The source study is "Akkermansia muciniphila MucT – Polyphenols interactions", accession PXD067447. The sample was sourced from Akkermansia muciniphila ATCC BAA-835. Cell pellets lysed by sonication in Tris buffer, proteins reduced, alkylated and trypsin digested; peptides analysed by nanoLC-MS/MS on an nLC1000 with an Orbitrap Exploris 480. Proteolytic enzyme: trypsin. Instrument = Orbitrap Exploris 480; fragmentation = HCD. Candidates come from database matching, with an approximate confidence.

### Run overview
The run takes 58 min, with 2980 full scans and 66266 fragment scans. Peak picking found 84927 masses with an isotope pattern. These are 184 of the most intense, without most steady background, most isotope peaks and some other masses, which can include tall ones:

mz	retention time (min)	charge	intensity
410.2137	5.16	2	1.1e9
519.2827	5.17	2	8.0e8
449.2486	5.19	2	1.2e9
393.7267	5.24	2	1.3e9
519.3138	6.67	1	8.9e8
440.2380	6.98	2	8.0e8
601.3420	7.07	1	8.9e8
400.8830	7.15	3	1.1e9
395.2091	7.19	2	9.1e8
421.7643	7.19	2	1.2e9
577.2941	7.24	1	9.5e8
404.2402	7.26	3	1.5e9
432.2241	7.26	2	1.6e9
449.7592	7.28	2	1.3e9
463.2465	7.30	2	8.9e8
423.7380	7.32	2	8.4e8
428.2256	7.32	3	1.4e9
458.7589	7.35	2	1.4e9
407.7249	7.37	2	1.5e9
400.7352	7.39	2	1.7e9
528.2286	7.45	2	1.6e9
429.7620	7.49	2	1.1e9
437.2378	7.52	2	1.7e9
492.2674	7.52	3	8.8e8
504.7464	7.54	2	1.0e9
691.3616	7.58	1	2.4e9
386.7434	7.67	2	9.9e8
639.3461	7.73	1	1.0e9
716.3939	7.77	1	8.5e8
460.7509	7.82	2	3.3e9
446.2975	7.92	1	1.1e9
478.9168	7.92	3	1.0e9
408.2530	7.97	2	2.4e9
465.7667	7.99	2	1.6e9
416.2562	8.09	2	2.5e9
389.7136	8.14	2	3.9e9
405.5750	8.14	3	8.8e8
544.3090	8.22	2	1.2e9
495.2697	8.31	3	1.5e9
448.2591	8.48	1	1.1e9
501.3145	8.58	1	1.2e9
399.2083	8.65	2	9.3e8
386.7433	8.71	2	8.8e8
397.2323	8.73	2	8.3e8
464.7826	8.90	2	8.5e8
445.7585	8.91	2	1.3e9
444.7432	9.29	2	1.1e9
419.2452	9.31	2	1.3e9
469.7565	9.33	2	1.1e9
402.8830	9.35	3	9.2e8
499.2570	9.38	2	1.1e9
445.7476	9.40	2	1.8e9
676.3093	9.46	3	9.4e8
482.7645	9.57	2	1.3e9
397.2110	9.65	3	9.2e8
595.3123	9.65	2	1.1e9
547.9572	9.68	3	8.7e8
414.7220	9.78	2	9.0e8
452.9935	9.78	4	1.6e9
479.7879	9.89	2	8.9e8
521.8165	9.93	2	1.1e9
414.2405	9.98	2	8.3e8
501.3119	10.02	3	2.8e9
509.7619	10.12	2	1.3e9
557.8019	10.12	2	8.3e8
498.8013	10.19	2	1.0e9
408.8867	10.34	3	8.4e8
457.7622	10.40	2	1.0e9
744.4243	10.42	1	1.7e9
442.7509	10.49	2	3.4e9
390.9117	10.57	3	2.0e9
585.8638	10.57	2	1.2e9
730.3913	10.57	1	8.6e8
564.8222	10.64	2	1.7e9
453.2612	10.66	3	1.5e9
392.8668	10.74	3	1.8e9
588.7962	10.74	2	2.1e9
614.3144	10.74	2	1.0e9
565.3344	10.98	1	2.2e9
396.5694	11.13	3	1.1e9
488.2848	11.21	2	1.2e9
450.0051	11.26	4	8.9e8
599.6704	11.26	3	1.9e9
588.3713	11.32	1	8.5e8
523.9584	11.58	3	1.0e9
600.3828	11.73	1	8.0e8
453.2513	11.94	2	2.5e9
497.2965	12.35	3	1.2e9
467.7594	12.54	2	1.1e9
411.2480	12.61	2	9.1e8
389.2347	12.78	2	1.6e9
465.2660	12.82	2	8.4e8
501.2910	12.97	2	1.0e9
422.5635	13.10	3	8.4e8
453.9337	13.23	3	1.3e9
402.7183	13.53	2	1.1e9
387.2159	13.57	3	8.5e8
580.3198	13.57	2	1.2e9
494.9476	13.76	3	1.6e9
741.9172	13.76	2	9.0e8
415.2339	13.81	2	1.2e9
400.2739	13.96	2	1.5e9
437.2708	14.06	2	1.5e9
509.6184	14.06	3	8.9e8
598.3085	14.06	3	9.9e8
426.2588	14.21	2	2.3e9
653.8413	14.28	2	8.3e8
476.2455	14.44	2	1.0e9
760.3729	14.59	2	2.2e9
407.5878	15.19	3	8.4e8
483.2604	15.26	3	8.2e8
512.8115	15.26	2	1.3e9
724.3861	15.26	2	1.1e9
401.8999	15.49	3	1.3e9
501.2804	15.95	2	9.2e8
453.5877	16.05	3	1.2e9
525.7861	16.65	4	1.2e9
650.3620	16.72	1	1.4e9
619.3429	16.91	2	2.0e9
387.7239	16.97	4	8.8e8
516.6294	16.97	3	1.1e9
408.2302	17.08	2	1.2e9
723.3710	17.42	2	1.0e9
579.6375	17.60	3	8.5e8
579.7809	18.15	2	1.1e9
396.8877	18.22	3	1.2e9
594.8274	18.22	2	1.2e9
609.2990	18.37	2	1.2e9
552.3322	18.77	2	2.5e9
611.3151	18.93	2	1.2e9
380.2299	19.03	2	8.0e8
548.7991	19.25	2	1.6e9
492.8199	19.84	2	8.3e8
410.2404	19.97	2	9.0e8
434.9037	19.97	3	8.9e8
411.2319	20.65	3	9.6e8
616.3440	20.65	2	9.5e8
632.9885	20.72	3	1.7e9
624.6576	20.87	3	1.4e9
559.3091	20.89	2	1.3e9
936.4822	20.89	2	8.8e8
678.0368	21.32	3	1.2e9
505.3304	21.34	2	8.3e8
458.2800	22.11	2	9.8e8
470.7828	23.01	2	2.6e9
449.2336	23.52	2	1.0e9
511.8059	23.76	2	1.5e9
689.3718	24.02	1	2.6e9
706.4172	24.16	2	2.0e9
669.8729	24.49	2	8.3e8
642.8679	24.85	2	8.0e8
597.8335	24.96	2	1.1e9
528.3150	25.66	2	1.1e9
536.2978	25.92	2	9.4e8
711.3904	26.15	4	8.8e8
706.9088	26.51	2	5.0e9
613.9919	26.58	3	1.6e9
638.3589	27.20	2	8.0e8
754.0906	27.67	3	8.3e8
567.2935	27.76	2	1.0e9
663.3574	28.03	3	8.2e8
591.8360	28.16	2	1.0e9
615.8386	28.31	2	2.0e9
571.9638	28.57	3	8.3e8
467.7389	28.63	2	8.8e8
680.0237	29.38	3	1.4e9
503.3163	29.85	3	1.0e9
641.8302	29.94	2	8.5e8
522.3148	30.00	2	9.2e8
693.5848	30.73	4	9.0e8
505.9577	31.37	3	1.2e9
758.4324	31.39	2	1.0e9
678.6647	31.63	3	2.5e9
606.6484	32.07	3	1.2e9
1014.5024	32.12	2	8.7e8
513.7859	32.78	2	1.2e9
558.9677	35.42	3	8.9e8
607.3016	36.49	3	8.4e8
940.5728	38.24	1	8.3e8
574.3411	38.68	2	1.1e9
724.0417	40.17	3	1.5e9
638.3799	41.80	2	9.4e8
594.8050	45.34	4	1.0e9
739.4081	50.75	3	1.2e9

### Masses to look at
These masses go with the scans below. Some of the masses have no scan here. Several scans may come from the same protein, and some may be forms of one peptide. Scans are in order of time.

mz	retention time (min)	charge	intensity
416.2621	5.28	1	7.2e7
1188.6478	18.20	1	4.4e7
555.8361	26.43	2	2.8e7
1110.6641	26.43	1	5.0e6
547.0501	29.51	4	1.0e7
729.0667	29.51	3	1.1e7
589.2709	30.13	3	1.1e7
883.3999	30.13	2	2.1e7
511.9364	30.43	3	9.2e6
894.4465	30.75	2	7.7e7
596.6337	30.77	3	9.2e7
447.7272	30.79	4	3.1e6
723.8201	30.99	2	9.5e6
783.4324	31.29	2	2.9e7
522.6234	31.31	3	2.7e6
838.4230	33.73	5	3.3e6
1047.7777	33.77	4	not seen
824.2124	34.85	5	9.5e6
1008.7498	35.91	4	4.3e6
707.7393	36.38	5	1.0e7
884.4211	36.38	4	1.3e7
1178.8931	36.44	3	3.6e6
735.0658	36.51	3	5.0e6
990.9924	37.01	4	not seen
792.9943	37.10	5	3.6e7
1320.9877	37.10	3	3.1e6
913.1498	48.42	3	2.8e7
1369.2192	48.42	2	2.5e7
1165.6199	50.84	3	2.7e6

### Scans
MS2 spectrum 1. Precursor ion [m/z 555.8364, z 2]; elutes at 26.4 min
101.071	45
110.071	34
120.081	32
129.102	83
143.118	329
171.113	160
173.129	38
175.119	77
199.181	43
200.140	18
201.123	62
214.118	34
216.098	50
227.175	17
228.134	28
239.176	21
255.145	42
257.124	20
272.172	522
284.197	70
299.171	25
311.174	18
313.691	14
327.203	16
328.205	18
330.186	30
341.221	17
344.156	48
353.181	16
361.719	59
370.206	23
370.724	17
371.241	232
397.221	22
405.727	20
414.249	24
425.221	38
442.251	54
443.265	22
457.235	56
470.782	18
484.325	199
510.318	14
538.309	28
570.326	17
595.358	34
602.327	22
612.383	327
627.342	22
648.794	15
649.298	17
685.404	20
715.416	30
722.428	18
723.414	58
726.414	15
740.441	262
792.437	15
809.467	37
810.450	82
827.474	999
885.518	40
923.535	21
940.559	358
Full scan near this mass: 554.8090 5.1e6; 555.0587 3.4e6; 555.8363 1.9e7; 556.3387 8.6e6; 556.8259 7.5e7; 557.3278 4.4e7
Annotated peaks: y7 = 827.474; y2 = 272.172; y8 = 940.559; a2 = 143.118; y5 = 612.383; y3 = 371.241; y4 = 484.325; b2 = 171.113; y7-NH3 = 810.450; y1 = 175.119; b3 = 284.197; internal-IS = 201.123; internal-SQ = 216.098; internal-SQQ = 344.156; imm. Q = 101.071; internal-II-CO = 199.181; y2-NH3 = 255.145; internal-IS-CO = 173.129; y7-H2O = 809.467; y5-NH3 = 595.358; internal-QQL = 370.206; b6 = 627.342; y8-NH3 = 923.535; internal-QQ = 257.124; y7-NH3^2+ = 405.727; y8^2+ = 470.782; internal-II = 227.175; y6^2+ = 370.724; internal-QLV = 341.221
Candidates, best first: {"GIISQQLVPR": 0.99}
Protein: Twitching motility protein (Amuc_0165, B2ULW5)

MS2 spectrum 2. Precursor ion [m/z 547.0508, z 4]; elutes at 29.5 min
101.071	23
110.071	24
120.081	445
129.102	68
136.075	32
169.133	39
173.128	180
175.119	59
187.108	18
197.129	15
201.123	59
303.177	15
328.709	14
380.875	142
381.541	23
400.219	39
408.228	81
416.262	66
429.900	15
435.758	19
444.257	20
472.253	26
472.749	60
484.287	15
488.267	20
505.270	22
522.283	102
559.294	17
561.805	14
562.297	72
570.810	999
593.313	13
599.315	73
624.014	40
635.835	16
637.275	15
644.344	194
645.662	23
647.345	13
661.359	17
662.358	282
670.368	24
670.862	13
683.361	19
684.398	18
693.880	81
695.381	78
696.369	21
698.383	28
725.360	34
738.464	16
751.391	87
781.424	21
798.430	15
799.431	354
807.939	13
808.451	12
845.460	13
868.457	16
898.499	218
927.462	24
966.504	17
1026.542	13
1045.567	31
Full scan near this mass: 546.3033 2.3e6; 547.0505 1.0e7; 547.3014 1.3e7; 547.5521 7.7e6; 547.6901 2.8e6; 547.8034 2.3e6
Annotated peaks: y9^2+ = 570.810; imm. F = 120.081; b7 = 799.431; y16^3+ = 662.358; b8 = 898.499; y10^2+ = 644.344; a2 = 173.128; y9^3+ = 380.875; y8^2+ = 522.283; y12^2+ = 751.391; y11^2+ = 693.880; y6^2+ = 408.228; y17^3+ = 695.381; y9-NH3^2+ = 562.297; y3 = 416.262; y7^2+ = 472.749; y1 = 175.119; b2 = 201.123; y15^3+ = 624.014; b7^2+ = 400.219; internal-PV-CO = 169.133; internal-PVEQRD = 725.360; b9 = 1045.567; b4 = 472.253; y7-NH3 = 927.462; y5-NH3 = 670.368; imm. Q = 101.071; b7-H2O = 781.424; a4 = 444.257; b6 = 684.398; y10-NH3^2+ = 635.835; internal-DRVL = 484.287; y10^3+ = 429.900; y6-NH3 = 798.430; internal-PV = 197.129; y9-H2O^2+ = 561.805; y13^2+ = 807.939; y8-NH3 = 1026.542
Candidates, best first: {"TVDRVLDVFPVEQRDQIR": 0.99}
Protein: Twitching motility protein (Amuc_0165, B2ULW5)

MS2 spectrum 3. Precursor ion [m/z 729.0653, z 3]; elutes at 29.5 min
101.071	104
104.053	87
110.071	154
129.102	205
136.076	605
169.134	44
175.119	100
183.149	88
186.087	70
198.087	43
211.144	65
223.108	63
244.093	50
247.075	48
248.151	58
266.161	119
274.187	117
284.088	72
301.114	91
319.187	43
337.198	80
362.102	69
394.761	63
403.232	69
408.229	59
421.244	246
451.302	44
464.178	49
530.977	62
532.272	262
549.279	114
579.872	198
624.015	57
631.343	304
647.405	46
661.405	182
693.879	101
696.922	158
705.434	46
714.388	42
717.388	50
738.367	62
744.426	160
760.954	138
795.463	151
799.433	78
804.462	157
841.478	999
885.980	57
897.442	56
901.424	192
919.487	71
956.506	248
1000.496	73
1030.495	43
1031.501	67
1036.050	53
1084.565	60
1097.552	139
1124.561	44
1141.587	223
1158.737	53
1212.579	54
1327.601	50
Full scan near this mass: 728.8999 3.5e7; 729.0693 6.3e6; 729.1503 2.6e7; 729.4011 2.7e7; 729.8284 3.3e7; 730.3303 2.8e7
The same neutral mass as scan 2, at another charge and at about the same time. Recurring here: scan 2's b7, y1, y6^2+, y11^2+ and y15^3+.
Annotated peaks: imm. Q = 101.071; y11^2+ = 693.879; y1 = 175.119; b7 = 799.433; y6^2+ = 408.229; y15^3+ = 624.015
Candidates, best first: {"TVDRVLDVFPVEQRDQIR": 0.60}
Protein: Twitching motility protein (Amuc_0165, B2ULW5), if the peptide is right
Probably co-isolated: HKAPIKLITGVYAQSYGQDPLVEEVR (4+, m/z 728.65): b2 = 266.161; y2 = 274.187; b3 = 337.198; y3 = 403.232; y4 = 532.272; y5 = 631.343; y6 = 744.426; y7 = 841.478; y8 = 956.506; y9 = 1084.565; y10 = 1141.587; b11 = 1158.737

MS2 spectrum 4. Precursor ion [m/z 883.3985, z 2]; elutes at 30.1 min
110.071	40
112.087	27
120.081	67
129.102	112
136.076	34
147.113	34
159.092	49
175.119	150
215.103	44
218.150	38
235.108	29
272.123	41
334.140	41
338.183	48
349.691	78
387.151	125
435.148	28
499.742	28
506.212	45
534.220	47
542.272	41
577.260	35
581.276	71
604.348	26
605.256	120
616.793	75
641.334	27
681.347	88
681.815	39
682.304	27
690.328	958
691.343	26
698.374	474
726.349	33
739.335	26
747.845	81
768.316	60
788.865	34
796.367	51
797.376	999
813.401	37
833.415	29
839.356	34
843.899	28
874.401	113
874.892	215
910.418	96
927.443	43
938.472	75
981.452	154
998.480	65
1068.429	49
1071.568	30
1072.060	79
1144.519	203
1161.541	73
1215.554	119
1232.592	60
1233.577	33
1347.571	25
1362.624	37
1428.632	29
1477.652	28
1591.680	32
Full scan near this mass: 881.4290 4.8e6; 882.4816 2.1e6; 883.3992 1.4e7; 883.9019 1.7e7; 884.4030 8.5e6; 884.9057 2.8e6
Annotated peaks: y13^2+ = 797.376; y11^2+ = 690.328; y5 = 698.374; precursor-NH3^2+ = 874.892; y9-NH3 = 1144.519; y8-NH3 = 981.452; y1 = 175.119; b4 = 387.151; b6 = 605.256; y10-NH3 = 1215.554; precursor-H2O^2+ = 874.401; y7-NH3 = 910.418; y5-NH3 = 681.347; y12^2+ = 747.845; y10^2+ = 616.793; y9 = 1161.541; y9^2+ = 581.276; imm. F = 120.081; y8 = 998.480; b7 = 768.316; y10 = 1232.592; y6-NH3 = 796.367; b10 = 1068.429; y2 = 338.183; b5 = 534.220; internal-DV = 215.103; y7 = 927.443; b3 = 272.123; internal-DFA = 334.140; y11-NH3^2+ = 681.815; y11-NH3 = 1362.624; y6 = 813.401; a6 = 577.260; y13-NH3^2+ = 788.865; b8 = 839.356; imm. Y = 136.076; b14 = 1591.680; internal-AY = 235.108; y8^2+ = 499.742; y12-NH3 = 1477.652; imm. R-NH3 = 112.087; y12-NH3^2+ = 739.335
Candidates, best first: {"GDVDFAYANDFGRYR": 0.99}
Protein: Twitching motility protein (Amuc_0165, B2ULW5)

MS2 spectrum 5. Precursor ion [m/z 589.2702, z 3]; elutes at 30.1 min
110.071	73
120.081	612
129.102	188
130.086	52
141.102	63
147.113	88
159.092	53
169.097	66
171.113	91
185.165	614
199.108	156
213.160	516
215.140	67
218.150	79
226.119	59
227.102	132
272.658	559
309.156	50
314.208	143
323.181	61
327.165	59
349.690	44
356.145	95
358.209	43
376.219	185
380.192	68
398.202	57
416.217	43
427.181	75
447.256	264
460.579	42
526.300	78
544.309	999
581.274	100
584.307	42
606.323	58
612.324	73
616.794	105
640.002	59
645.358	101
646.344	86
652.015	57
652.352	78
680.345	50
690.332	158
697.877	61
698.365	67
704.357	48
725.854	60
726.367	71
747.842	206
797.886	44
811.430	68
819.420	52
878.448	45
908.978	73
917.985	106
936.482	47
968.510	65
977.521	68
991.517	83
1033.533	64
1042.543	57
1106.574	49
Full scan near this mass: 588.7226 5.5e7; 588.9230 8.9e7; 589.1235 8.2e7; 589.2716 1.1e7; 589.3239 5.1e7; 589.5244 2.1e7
The same neutral mass as scan 4, at another charge and at about the same time. The peaks in common include scan 4's y5, y9^2+, y10^2+, y11^2+ and y12^2+.
Annotated peaks: imm. F = 120.081; y12^2+ = 747.842; y11^2+ = 690.332; y10^2+ = 616.794; y9^2+ = 581.274; y5 = 698.365; y6-H2O^2+ = 398.202; y5^2+ = 349.690
Candidates, best first: {"GDVDFAYANDFGRYR": 0.90}
Protein: Twitching motility protein (Amuc_0165, B2ULW5)
Probably co-isolated: VLTPEEAASLIKHGHHIGLSGFTPAGTAK (5+, m/z 588.72): y1 = 147.113; b2 = 213.160; y2 = 218.150; b3 = 314.208; y4 = 376.219; y5 = 447.256; y6 = 544.309; y7 = 645.358; y10 = 936.482

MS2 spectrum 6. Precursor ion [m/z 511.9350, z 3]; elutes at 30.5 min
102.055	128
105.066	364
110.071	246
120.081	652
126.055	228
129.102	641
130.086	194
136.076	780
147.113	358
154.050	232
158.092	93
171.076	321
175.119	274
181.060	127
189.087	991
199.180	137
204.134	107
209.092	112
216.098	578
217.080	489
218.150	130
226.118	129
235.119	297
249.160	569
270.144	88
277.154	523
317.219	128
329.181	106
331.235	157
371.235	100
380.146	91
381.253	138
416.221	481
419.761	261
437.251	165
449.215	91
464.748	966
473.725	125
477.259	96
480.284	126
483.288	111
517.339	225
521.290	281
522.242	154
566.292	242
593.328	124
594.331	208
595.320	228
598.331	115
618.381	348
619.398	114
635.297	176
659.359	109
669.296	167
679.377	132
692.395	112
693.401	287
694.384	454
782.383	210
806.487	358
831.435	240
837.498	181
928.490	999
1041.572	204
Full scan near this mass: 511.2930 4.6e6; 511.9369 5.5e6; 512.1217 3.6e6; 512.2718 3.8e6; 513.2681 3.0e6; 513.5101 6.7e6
Annotated peaks: y8 = 928.490; a2 = 189.087; y8^2+ = 464.748; imm. Y = 136.076; y1-H2O = 129.102; internal-YI-CO = 249.160; internal-YI = 277.154; b2 = 217.080; y7^2+ = 416.221; y6 = 694.384; y1 = 147.113; internal-PH = 235.119; y9^2+ = 521.290; imm. H = 110.071; y7 = 831.435; y9 = 1041.572; y1-NH3 = 130.086; internal-PHVDGY = 669.296; imm. E = 102.055; y4 = 480.284; y11^2+ = 659.359; internal-PHVD = 449.215; b3 = 380.146
Candidates, best first: {"SEYILPHVDGYLK": 0.99}
Protein: Twitching motility protein (Amuc_0165, B2ULW5)

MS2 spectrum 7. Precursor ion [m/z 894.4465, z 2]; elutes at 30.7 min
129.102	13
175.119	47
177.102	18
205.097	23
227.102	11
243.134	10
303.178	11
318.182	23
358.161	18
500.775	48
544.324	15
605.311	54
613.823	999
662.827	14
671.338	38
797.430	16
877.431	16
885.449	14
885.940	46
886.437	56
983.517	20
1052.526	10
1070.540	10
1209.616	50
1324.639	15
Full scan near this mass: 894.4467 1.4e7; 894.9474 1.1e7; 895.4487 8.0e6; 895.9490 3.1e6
Annotated peaks: y9^2+ = 613.823; y9-NH3^2+ = 605.311; y9-NH3 = 1209.616; y7^2+ = 500.775; y1 = 175.119; y10^2+ = 671.338; b2 = 205.097; b3 = 318.182; y7-NH3 = 983.517; internal-LED = 358.161; a2 = 177.102; y6-NH3 = 797.430; y4 = 544.324; y10-NH3 = 1324.639; y10-NH3^2+ = 662.827; internal-PE = 227.102; y2 = 303.178; internal-LE = 243.134
Candidates, best first: {"GFLEDPEWNRLQQR": 0.99}
Protein: Twitching motility protein (Amuc_0165, B2ULW5)

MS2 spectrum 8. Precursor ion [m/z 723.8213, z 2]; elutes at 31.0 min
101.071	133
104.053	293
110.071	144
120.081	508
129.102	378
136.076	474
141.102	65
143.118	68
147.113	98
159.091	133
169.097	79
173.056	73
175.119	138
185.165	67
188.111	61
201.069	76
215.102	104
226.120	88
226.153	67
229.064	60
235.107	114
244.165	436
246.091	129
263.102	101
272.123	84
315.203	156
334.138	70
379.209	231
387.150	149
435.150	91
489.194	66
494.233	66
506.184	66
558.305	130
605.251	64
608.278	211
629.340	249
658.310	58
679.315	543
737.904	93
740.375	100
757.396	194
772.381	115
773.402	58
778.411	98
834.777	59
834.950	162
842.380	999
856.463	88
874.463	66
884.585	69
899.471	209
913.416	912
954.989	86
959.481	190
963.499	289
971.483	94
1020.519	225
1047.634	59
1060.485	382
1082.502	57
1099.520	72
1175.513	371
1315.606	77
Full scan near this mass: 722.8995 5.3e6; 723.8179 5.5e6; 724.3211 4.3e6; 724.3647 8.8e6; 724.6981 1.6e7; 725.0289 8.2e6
Relative to scan 4, this peptide measures about 319.15 Da lighter. The peaks in common include that scan's b3, b4, b6 and y1. Shifted by that mass: scan 4's y5 to 379.209 (y3 here), y7 to 608.278 (y5 here), y8 to 679.315 (y6 here), y9 to 842.380 (y7 here), y10 to 913.416 (y8 here).
Annotated peaks: y7 = 842.380; y8 = 913.416; y6 = 679.315; imm. F = 120.081; imm. Y = 136.076; y9 = 1060.485; y10 = 1175.513; y3 = 379.209; y5 = 608.278; b4 = 387.150; y1 = 175.119; internal-AY = 235.107; internal-DV = 215.102; internal-DF = 263.102; b3 = 272.123; b2 = 173.056; internal-DFA = 334.138; y4 = 494.233; b6 = 605.251
Candidates, best first: {"GDVDFAYANDFGR": 0.99}
Protein: Twitching motility protein (Amuc_0165, B2ULW5)
Probably co-isolated: MNQELRPETLCVQAGWAPK (3+, m/z 724.37): y1 = 147.113; y2 = 244.165; b2 = 246.091; y3 = 315.203; y5 = 558.305; y6 = 629.340; y7 = 757.396; b6 = 772.381; y8 = 856.463; y9 = 959.481; b9 = 1099.520; b11 = 1315.606

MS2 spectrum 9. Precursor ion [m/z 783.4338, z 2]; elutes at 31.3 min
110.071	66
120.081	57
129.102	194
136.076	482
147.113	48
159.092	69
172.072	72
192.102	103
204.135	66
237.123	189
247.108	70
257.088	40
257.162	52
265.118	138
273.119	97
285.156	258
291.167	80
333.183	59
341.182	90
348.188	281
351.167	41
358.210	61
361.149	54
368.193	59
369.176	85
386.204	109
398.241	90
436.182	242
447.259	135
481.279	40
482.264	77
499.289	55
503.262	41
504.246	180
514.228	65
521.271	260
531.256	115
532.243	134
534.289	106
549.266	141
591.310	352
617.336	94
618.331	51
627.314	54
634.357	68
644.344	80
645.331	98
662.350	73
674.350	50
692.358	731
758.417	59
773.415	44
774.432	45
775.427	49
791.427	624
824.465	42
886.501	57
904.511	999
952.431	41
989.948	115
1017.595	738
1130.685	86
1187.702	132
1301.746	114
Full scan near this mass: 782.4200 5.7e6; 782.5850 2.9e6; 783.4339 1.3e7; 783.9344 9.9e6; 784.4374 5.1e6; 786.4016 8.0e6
Annotated peaks: y10 = 904.511; y11 = 1017.595; y8 = 692.358; y9 = 791.427; imm. Y = 136.076; y7 = 591.310; y4 = 348.188; a5 = 521.271; internal-NGL = 285.156; b4 = 436.182; y1-H2O = 129.102; a2 = 237.123; b5 = 549.266; b2 = 265.118; y5 = 447.259; b5-NH3 = 532.243; y13 = 1187.702; b5-H2O = 531.256; y14 = 1301.746; internal-TNGL = 386.204; y6 = 534.289; b6-NH3 = 645.331; internal-TNG = 273.119; internal-NGLI = 398.241; y12 = 1130.685; b6-H2O = 644.344; y3 = 291.167; b6 = 662.350; internal-NG = 172.072; b2-H2O = 247.108; a6 = 634.357; y2 = 204.135; y10-H2O = 886.501; b3-H2O = 361.149; y8-H2O = 674.350; y1 = 147.113; precursor-H2O^2+ = 774.432; y9-H2O = 773.415; a3 = 351.167
Candidates, best first: {"YTNGLILVTGSVGSGK": 0.99}
Protein: Twitching motility protein (Amuc_0165, B2ULW5)

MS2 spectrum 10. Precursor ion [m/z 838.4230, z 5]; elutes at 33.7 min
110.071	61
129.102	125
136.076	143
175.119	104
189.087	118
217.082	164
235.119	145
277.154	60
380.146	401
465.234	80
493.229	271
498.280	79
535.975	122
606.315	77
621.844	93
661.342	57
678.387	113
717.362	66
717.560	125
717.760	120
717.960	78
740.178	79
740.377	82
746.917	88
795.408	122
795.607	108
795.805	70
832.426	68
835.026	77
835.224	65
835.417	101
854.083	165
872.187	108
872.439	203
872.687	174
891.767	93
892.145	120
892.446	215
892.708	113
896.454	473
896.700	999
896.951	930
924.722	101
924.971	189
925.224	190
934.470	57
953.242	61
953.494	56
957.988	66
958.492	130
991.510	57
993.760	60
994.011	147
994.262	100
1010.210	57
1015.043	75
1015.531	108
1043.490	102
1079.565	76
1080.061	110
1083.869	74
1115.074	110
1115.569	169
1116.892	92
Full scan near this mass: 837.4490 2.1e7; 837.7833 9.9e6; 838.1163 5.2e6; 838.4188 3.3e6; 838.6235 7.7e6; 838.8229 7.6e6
Annotated peaks: b3 = 380.146; b4 = 493.229; y21^3+ = 854.083; b2 = 217.082; imm. Y = 136.076; y13^3+ = 535.975; a2 = 189.087; y11^2+ = 678.387; y1 = 175.119; y10^2+ = 621.844; y22^3+ = 891.767; y28^3+ = 1116.892; y12^2+ = 746.917; a4 = 465.234; y12^3+ = 498.280; b5 = 606.315; y27^3+ = 1083.869; imm. H = 110.071; y23^3+ = 934.470; y16^2+ = 991.510; y16^3+ = 661.342
Candidates, best first: {"SEYILPHVDGYLKLGQDYDC(+71.04)SDIHLAVNSRPTWRR": 0.35}
Protein: Twitching motility protein (Amuc_0165, B2ULW5), if the peptide is right

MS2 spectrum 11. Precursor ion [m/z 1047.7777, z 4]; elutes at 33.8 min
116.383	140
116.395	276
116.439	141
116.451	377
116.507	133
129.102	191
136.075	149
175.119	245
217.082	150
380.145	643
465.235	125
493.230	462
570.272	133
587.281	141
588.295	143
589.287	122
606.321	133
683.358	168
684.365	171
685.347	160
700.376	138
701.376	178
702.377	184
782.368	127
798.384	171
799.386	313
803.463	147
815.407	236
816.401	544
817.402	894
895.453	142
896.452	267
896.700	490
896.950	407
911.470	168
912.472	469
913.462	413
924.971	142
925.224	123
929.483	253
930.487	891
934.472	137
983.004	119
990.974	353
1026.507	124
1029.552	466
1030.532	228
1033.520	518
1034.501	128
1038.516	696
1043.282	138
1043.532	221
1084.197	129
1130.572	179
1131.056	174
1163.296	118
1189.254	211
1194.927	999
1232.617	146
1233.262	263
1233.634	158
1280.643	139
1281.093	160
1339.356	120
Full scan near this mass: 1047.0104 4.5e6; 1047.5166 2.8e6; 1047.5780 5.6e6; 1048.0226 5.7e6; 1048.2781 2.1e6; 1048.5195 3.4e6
Annotated peaks: y30^3+ = 1194.927; b3 = 380.145; b4 = 493.230; y1 = 175.119; precursor-NH3^4+ = 1043.532; y18^2+ = 1130.572; b6-H2O = 685.347; b2 = 217.082; imm. Y = 136.075; y13^2+ = 803.463; y31^3+ = 1232.617; b5-H2O = 588.295; precursor-H2O^4+ = 1043.282; y23^3+ = 934.472; b5 = 606.321; a4 = 465.235; y25^3+ = 1026.507; y16-NH3^2+ = 983.004
Candidates, best first: {"SEYILPHVDGYLKLGQDYDC(+71.04)SDIHLAVNSRPTWRR": 0.30}
Protein: Twitching motility protein (Amuc_0165, B2ULW5), if the peptide is right

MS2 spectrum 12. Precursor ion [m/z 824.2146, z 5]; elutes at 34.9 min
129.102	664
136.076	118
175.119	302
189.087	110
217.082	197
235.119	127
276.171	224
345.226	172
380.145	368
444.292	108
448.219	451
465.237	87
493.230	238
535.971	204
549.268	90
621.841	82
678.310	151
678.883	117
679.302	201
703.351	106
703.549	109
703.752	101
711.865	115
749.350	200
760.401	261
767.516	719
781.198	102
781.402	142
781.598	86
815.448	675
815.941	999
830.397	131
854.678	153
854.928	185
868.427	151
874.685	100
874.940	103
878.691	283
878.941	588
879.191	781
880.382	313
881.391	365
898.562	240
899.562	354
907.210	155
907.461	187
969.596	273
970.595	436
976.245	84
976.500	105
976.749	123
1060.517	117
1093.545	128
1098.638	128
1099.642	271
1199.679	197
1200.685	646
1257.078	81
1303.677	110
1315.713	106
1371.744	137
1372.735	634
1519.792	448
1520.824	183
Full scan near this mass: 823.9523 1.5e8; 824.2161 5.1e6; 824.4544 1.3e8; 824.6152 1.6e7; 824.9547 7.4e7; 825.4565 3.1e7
Annotated peaks: b3 = 380.145; y1 = 175.119; b4 = 493.230; y13^3+ = 535.971; b2 = 217.082; b16^2+ = 907.461; y21^3+ = 830.397; b10-H2O = 1093.545; imm. Y = 136.076; a2 = 189.087; a4 = 465.237; y10^2+ = 621.841
Candidates, best first: {"SEYILPHVDGYLKLGQDYDCSDIHLAVNSRPTWRR": 0.60}
Protein: Twitching motility protein (Amuc_0165, B2ULW5), if the peptide is right

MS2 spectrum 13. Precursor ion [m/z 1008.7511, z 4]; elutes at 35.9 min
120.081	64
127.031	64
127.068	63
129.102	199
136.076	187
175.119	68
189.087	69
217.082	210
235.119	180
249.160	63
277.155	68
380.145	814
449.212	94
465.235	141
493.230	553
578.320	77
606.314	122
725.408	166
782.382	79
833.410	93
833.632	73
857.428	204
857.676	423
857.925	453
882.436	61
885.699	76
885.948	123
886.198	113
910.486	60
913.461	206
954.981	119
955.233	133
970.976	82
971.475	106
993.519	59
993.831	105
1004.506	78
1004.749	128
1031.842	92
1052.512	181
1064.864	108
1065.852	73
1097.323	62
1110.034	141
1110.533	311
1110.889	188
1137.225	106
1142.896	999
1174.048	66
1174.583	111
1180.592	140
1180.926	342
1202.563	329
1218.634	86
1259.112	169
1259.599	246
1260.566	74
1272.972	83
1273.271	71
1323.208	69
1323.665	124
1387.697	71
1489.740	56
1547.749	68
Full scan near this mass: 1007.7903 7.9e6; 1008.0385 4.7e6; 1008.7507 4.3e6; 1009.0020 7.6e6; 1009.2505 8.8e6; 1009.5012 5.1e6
Annotated peaks: y29^3+ = 1142.896; b3 = 380.145; b4 = 493.230; y30^3+ 13C = 1180.926; y20^2+ = 1202.563; y28^3+ = 1110.533; b2 = 217.082; y15^2+ = 913.461; imm. Y = 136.076; y17^2+ = 1052.512; internal-PH = 235.119; y21^2+ = 1259.112; y12^2+ = 725.408; y18^2+ = 1110.034; a4 = 465.235; y30^3+ = 1180.592; precursor-NH3^4+ 13C = 1004.749; b5 = 606.314; y27^3+ = 1064.864; y16^2+ 13C = 971.475; internal-PHVD = 449.212; y26^3+ = 1031.842; y16^2+ = 970.976; precursor-NH3^4+ = 1004.506; a5 = 578.320; b12 = 1387.697; a2 = 189.087; y1 = 175.119; internal-YI = 277.155; y19^2+ = 1174.048; internal-YI-CO = 249.160; y22^3+ = 882.436; y25^2+ = 1489.740
Candidates, best first: {"SEYILPHVDGYLKLGQDYDC(+71.04)SDIHLAVNSRPTWR": 0.70}
Protein: Twitching motility protein (Amuc_0165, B2ULW5), if the peptide is right

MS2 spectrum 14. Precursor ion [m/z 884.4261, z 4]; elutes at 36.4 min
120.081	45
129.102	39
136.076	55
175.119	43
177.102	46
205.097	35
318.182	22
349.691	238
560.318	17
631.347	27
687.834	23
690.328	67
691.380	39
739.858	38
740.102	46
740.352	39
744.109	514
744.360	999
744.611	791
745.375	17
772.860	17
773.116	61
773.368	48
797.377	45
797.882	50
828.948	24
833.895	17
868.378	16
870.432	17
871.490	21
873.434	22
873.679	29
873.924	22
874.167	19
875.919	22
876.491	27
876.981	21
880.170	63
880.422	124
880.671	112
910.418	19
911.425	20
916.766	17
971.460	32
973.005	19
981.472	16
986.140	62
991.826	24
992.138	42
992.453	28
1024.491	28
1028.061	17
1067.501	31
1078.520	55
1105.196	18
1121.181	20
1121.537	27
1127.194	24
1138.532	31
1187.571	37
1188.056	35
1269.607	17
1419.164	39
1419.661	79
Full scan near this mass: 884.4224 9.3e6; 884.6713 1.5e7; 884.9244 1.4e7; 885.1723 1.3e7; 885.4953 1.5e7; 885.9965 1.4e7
Relative to scan 7, the neutral mass is about 1746.80 Da heavier. The peaks in common include that scan's b2, b3 and y1.
Annotated peaks: y5^2+ = 349.691; precursor-NH3^4+ 13C = 880.422; precursor-NH3^4+ 13C2 = 880.671; b24^2+ 13C = 1419.661; y11^2+ = 690.328; precursor-NH3^4+ = 880.170; b18^2+ = 1078.520; imm. Y = 136.076; y13^2+ 13C = 797.882; a2 = 177.102; imm. F = 120.081; y13^2+ = 797.377; y1 = 175.119; b24^2+ = 1419.164; b20^2+ = 1187.571; b2 = 205.097; b16^2+ = 971.460; b3 = 318.182; y7-NH3 13C = 911.425; y7-NH3 = 910.418
Candidates, best first: {"GFLEDPEWNRLQQRGDVDFAYANDFGRYR": 0.90}
Protein: Twitching motility protein (Amuc_0165, B2ULW5)

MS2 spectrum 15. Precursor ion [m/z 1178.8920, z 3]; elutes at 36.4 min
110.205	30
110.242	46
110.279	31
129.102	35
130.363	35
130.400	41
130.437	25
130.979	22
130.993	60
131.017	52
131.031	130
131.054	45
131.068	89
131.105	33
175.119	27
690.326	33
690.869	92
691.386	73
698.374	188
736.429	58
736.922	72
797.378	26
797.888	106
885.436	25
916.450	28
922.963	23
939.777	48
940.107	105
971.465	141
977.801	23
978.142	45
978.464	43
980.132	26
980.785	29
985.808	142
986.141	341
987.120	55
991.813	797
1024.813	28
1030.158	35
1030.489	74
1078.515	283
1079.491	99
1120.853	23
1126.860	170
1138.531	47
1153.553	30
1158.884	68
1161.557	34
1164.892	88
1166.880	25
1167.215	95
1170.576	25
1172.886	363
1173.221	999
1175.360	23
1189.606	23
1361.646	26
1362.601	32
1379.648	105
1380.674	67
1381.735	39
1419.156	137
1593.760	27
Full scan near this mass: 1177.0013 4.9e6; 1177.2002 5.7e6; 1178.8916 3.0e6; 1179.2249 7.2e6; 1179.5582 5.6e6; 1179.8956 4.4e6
The same neutral mass as scan 14, at another charge and at about the same time. Recurring here: scan 14's b16^2+, b18^2+, b24^2+, y1, y11^2+ and y13^2+.
Annotated peaks: precursor-NH3^3+ = 1173.221; precursor-H2O^3+ = 1172.886; b18^2+ = 1078.515; y5 = 698.374; b16^2+ = 971.465; b24^2+ = 1419.156; y11 = 1379.648; y9 = 1161.557; y11^2+ = 690.326; y11-NH3 = 1362.601; y1 = 175.119; y13 = 1593.760; y13^2+ = 797.378; b23^2+ = 1361.646; b14^2+ = 885.436
Candidates, best first: {"GFLEDPEWNRLQQRGDVDFAYANDFGRYR": 0.90}
Protein: Twitching motility protein (Amuc_0165, B2ULW5)

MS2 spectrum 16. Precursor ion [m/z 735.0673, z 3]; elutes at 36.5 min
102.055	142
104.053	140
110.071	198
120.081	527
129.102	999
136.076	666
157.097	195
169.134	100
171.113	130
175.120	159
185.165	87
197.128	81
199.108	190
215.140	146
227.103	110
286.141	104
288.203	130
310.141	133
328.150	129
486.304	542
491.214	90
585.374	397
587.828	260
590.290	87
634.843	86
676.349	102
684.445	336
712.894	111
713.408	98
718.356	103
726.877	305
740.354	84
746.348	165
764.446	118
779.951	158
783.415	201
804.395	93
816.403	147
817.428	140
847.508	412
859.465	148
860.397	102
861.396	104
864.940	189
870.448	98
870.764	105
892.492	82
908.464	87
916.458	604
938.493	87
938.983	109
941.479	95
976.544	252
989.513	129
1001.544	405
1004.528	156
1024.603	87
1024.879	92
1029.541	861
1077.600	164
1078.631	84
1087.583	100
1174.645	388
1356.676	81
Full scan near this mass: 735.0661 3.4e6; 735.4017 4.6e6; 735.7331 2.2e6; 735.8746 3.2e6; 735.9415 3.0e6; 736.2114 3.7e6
Annotated peaks: b9 = 1029.541; imm. Y = 136.076; b8 = 916.458; y4 = 486.304; b2-NH3^2+ = 120.081; y7 = 847.508; a9 = 1001.544; y5 = 585.374; y10 = 1174.645; y6 = 684.445; y10^2+ = 587.828; y8 = 976.544; internal-PT = 199.108; b6 = 746.348; y9 = 1077.600; y1 = 175.120; internal-LT = 215.140; imm. E = 102.055; imm. M = 104.053; internal-PTE-H2O = 310.141; internal-IG = 171.113; internal-PTE = 328.150; a6 = 718.356; internal-VP-CO = 169.134; internal-PTEY = 491.214; b12 = 1356.676; internal-VP = 197.128
Candidates, best first: {"VRTMEEIGLPTEYVVPLTR": 0.99}
Protein: Twitching motility protein (Amuc_0165, B2ULW5)

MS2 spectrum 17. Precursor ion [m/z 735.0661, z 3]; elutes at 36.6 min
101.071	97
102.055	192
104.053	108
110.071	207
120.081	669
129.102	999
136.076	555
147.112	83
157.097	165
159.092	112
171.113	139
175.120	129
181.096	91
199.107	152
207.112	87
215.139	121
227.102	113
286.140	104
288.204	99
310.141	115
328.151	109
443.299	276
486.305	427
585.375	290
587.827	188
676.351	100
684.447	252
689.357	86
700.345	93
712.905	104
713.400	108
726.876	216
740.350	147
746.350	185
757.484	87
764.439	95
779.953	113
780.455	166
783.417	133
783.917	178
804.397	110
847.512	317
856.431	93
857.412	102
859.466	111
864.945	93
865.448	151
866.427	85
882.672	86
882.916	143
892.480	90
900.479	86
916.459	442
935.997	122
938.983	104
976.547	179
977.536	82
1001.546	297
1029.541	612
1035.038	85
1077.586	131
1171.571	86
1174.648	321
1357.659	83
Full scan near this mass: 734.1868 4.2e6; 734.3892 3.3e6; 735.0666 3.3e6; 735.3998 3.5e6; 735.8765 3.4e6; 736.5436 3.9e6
Same precursor as scan 16 and at about the same time. Recurring here: scan 16's y4, y5, y6, y7, y8, y9, y10 and y10^2+.
Annotated peaks: b2-NH3^2+ = 120.081; b9 = 1029.541; imm. Y = 136.076; b8 = 916.459; y4 = 486.305; y10 = 1174.648; y7 = 847.512; a9 = 1001.546; y5 = 585.375; y6 = 684.447; imm. E = 102.055; y10^2+ = 587.827; b6 = 746.350; y8 = 976.547; internal-PT = 199.107; internal-IG = 171.113; y9 = 1077.586; y1 = 175.120; internal-LT = 215.139; internal-PTE-H2O = 310.141; internal-PTE = 328.151; imm. M = 104.053; internal-PT-H2O = 181.096
Candidates, best first: {"VRTMEEIGLPTEYVVPLTR": 0.99}
Protein: Twitching motility protein (Amuc_0165, B2ULW5)

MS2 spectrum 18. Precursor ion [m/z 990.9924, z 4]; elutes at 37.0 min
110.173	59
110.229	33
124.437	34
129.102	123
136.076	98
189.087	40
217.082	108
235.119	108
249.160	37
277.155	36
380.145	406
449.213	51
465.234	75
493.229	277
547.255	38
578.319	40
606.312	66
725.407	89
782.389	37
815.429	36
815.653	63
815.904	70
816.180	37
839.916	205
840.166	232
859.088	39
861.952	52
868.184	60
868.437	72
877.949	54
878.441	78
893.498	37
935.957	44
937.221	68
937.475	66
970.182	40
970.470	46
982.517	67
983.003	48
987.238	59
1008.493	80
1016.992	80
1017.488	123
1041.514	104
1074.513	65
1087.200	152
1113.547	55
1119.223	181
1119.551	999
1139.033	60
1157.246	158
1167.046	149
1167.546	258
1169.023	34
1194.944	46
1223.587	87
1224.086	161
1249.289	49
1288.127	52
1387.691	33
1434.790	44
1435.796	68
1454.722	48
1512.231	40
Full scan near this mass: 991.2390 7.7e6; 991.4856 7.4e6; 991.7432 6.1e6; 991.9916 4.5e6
Annotated peaks: b3 = 380.145; b4 = 493.229; y20^2+ 13C = 1167.546; y29^3+ = 1119.223; y21^2+ 13C = 1224.086; y20^2+ = 1167.046; y17^2+ 13C = 1017.488; b2 = 217.082; imm. Y = 136.076; y12^2+ = 725.407; y21^2+ = 1223.587; y17^2+ = 1016.992; a4 = 465.234; b5 = 606.312; y18^2+ = 1074.513; y15^2+ = 877.949; internal-PHVD = 449.213; a2 = 189.087; a5 = 578.319; b12 = 1387.691
Candidates, best first: {"SEYILPHVDGYLKLGQDYDCSDIHLAVNSRPTWR": 0.90}
Protein: Twitching motility protein (Amuc_0165, B2ULW5)

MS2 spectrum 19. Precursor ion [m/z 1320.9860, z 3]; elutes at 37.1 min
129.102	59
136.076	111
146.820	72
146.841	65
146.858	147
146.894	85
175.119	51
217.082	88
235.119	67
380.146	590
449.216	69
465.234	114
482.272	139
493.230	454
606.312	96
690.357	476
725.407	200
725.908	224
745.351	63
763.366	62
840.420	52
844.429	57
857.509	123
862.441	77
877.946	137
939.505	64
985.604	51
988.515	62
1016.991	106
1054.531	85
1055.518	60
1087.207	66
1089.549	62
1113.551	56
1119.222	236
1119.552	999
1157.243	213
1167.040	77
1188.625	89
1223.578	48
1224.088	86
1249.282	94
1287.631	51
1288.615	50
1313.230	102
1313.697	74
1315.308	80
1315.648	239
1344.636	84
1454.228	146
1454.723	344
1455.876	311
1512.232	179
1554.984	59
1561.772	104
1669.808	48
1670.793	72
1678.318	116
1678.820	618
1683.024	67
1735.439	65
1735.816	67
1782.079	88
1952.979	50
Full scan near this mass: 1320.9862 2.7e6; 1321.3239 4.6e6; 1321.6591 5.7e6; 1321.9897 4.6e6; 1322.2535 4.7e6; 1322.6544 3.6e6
Same neutral mass as scan 18, at another charge and at about the same time. Recurring here: scan 18's b3, b4, b5, y12^2+, y15^2+, y17^2+, y20^2+ and y21^2+.
Annotated peaks: b3 = 380.146; b4 = 493.230; y25^2+ 13C = 1454.723; precursor-NH3^3+ 13C = 1315.648; y12^2+ 13C = 725.908; y12^2+ = 725.407; y25^2+ = 1454.228; y15^2+ = 877.946; y29^2+ = 1678.318; a4 = 465.234; imm. Y = 136.076; y17^2+ = 1016.991; b5 = 606.312; b2 = 217.082; y21^2+ 13C = 1224.088; b9 = 1054.531; precursor-NH3^3+ = 1315.308; y20^2+ = 1167.040; internal-PHVD = 449.216; b8 = 939.505; b7 = 840.420; y22^2+ = 1287.631; y1 = 175.119; y21^2+ = 1223.578; y29-NH3^2+ = 1669.808
Candidates, best first: {"SEYILPHVDGYLKLGQDYDCSDIHLAVNSRPTWR": 0.90}
Protein: Twitching motility protein (Amuc_0165, B2ULW5)

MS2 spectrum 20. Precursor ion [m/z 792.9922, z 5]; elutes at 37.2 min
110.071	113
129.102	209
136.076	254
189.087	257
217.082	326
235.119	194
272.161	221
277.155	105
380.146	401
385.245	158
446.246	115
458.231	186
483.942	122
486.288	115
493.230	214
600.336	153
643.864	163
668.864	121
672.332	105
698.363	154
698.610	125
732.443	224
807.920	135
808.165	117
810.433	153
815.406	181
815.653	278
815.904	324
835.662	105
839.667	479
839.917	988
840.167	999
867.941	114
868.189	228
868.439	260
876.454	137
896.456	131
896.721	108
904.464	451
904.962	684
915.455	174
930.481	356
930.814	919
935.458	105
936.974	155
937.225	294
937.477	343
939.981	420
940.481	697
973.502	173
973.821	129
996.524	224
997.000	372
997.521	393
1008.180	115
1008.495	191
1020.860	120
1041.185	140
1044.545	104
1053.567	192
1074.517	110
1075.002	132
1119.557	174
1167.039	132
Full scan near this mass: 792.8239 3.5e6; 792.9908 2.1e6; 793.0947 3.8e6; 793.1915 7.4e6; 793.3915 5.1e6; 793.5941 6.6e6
The same neutral mass as scan 19, in a different charge state and at about the same time. Shared peaks include scan 19's b2, b3, b4 and y20^2+.
Annotated peaks: b3 = 380.146; b2 = 217.082; a2 = 189.087; imm. Y = 136.076; b4 = 493.230; y10^2+ = 600.336; y27^3+ = 1041.185; y20^2+ = 1167.039; y23^3+ = 896.456; y12^3+ = 483.942; y11^2+ = 668.864; y11^3+ = 446.246; imm. H = 110.071; y16^2+ = 935.458
Candidates, best first: {"SEYILPHVDGYLKLGQDYDCSDIHLAVNSRPTWR": 0.90}
Protein: Twitching motility protein (Amuc_0165, B2ULW5)

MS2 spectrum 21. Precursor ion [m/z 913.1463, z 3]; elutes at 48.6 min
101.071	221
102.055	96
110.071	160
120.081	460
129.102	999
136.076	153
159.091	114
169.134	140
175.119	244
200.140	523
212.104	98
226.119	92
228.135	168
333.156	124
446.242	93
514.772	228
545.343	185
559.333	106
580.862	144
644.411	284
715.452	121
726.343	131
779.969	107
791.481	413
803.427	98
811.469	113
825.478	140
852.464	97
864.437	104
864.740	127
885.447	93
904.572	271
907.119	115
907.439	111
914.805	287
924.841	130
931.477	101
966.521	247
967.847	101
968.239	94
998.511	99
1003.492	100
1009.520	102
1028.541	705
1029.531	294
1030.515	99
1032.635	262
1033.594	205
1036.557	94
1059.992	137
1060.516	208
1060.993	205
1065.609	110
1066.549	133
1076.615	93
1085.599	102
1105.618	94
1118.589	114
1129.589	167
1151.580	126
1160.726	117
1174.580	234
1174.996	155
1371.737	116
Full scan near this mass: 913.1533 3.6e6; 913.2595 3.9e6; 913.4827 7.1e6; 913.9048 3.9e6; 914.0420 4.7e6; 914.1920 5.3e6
Annotated peaks: y9 = 1028.541; imm. F = 120.081; y1 = 175.119; y9^2+ = 514.772; imm. Q = 101.071; y10 = 1129.589; internal-PIWEEA = 726.343; b3 = 333.156; imm. W = 159.091; b5 = 559.333; y8 = 931.477; y7 = 803.427; imm. E = 102.055; b4 = 446.242
Candidates, best first: {"FGQLLPIWEEAPNLTPQDTEVLAR": 0.90}
Protein: Twitching motility protein (Amuc_0165, B2ULW5)

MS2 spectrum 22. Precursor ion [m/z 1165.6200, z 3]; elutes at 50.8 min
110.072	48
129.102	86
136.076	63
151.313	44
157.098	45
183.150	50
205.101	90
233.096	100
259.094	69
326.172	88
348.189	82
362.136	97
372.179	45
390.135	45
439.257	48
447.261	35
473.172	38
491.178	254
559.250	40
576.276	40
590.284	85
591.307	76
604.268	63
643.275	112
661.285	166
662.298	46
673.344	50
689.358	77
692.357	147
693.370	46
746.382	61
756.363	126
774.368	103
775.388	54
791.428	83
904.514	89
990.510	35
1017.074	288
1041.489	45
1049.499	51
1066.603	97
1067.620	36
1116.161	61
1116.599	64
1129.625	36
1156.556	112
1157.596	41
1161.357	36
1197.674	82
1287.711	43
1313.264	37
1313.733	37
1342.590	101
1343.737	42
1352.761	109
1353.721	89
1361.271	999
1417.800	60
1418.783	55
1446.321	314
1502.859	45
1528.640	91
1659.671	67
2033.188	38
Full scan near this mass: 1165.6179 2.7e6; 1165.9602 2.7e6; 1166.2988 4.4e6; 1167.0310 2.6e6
Compared with scan 9, the neutral mass is about 1928.99 Da heavier. The peaks in common include that scan's y4, y5, y7, y8, y9 and y10.
Annotated peaks: y26^2+ = 1361.271; y28^2+ = 1446.321; y20^2+ = 1017.074; b4 = 491.178; b6 = 661.285; y8 = 692.357; b7-H2O = 756.363; b6-H2O = 643.275; b7 = 774.368; b2 = 233.096; b3 = 362.136; y21^2+ = 1066.603; a2 = 205.101; y10 = 904.514; y1-H2O = 129.102; internal-PTEYV = 590.284; y9 = 791.428; y23^2+ = 1197.674; y4 = 348.189; y7 = 591.307; internal-EE = 259.094; imm. Y = 136.076; b5 = 604.268; y22^2+ = 1116.161; a7 = 746.382; y27^2+ = 1417.800; internal-MEE = 390.135; internal-VG = 157.098; internal-EEI = 372.179; y29^2+ = 1502.859; b24-H2O^2+ = 1343.737; b4-H2O = 473.172; y5 = 447.261
Candidates, best first: {"TMEEIGLPTEYVVPLTRYTNGLILVTGSVGSGK": 0.99}
Protein: Twitching motility protein (Amuc_0165, B2ULW5)

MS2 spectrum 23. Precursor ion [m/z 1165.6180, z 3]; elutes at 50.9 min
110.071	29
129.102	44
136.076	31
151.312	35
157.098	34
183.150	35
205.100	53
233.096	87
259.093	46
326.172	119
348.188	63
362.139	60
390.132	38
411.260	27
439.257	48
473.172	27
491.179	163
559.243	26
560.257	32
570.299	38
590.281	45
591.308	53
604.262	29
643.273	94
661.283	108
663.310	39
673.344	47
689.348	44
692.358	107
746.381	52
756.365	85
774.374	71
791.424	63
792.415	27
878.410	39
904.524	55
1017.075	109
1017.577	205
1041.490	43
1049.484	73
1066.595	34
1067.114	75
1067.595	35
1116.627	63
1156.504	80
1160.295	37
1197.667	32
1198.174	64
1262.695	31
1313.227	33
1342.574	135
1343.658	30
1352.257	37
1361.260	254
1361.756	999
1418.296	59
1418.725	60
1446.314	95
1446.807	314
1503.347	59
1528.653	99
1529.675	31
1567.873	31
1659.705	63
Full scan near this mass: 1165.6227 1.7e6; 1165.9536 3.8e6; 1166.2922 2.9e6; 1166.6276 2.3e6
The same precursor as scan 22 and at about the same time. Shared peaks include that scan's y8, y9, y10, y20^2+, y21^2+, y23^2+, y26^2+ and y28^2+.
Annotated peaks: y28^2+ 13C = 1446.807; y26^2+ = 1361.260; y11 = 1017.577; b4 = 491.179; y20^2+ = 1017.075; b6 = 661.283; y8 = 692.358; y28^2+ = 1446.314; b6-H2O = 643.273; b2 = 233.096; b7-H2O = 756.365; b7 = 774.374; y23^2+ 13C = 1198.174; y4 = 348.188; y9 = 791.424; b3 = 362.139; y10 = 904.524; a2 = 205.100; y7 = 591.308; internal-PTEYV = 590.281; y1-H2O = 129.102; internal-PTEYVV = 689.348; internal-MEE = 390.132; y26-H2O^2+ = 1352.257; y21^2+ = 1066.595; y23^2+ = 1197.667; imm. Y = 136.076; b5 = 604.262; b4-H2O = 473.172; internal-VPLT = 411.260
Candidates, best first: {"TMEEIGLPTEYVVPLTRYTNGLILVTGSVGSGK": 0.90}
Protein: Twitching motility protein (Amuc_0165, B2ULW5)

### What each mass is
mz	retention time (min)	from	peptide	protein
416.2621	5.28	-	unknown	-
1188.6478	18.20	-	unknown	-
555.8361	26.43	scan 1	GIISQQLVPR	Twitching motility protein (B2ULW5)
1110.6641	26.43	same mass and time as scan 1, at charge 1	GIISQQLVPR	Twitching motility protein (B2ULW5)
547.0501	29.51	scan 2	TVDRVLDVFPVEQRDQIR	Twitching motility protein (B2ULW5)
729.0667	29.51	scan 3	TVDRVLDVFPVEQRDQIR (uncertain)	Twitching motility protein (B2ULW5), if the peptide is right
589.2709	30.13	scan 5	GDVDFAYANDFGRYR	Twitching motility protein (B2ULW5)
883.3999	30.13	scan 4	GDVDFAYANDFGRYR	Twitching motility protein (B2ULW5)
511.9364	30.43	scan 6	SEYILPHVDGYLK	Twitching motility protein (B2ULW5)
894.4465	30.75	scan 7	GFLEDPEWNRLQQR	Twitching motility protein (B2ULW5)
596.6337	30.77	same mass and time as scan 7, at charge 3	GFLEDPEWNRLQQR	Twitching motility protein (B2ULW5)
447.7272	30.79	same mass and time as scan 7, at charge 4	GFLEDPEWNRLQQR	Twitching motility protein (B2ULW5)
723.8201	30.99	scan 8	GDVDFAYANDFGR	Twitching motility protein (B2ULW5)
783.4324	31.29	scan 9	YTNGLILVTGSVGSGK	Twitching motility protein (B2ULW5)
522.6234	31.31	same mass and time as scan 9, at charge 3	YTNGLILVTGSVGSGK	Twitching motility protein (B2ULW5)
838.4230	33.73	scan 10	SEYILPHVDGYLKLGQDYDC(+71.04)SDIHLAVNSRPTWRR (only a guess)	Twitching motility protein (B2ULW5), if the peptide is right
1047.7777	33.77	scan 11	SEYILPHVDGYLKLGQDYDC(+71.04)SDIHLAVNSRPTWRR (only a guess)	Twitching motility protein (B2ULW5), if the peptide is right
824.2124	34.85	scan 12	SEYILPHVDGYLKLGQDYDCSDIHLAVNSRPTWRR (uncertain)	Twitching motility protein (B2ULW5), if the peptide is right
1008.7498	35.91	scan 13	SEYILPHVDGYLKLGQDYDC(+71.04)SDIHLAVNSRPTWR (uncertain)	Twitching motility protein (B2ULW5), if the peptide is right
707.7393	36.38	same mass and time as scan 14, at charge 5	GFLEDPEWNRLQQRGDVDFAYANDFGRYR	Twitching motility protein (B2ULW5)
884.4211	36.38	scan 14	GFLEDPEWNRLQQRGDVDFAYANDFGRYR	Twitching motility protein (B2ULW5)
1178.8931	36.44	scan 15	GFLEDPEWNRLQQRGDVDFAYANDFGRYR	Twitching motility protein (B2ULW5)
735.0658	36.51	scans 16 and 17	VRTMEEIGLPTEYVVPLTR	Twitching motility protein (B2ULW5)
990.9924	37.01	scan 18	SEYILPHVDGYLKLGQDYDCSDIHLAVNSRPTWR	Twitching motility protein (B2ULW5)
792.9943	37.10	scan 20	SEYILPHVDGYLKLGQDYDCSDIHLAVNSRPTWR	Twitching motility protein (B2ULW5)
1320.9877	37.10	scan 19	SEYILPHVDGYLKLGQDYDCSDIHLAVNSRPTWR	Twitching motility protein (B2ULW5)
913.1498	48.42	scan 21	FGQLLPIWEEAPNLTPQDTEVLAR	Twitching motility protein (B2ULW5)
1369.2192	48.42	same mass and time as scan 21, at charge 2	FGQLLPIWEEAPNLTPQDTEVLAR	Twitching motility protein (B2ULW5)
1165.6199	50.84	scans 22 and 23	TMEEIGLPTEYVVPLTRYTNGLILVTGSVGSGK	Twitching motility protein (B2ULW5)

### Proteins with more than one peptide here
- Scans 1, 2, 4, 5, 6, 7, 8, 9, 14, 15, 16, 17, 18, 19, 20, 21, 22 and 23: 12 peptides of Twitching motility protein (Amuc_0165, B2ULW5). These scans cover residues 2-35, 37-89, 110-144, 244-261 and 270-279 of its 360 residues. Scans 3, 10, 11, 12 and 13 may belong here too.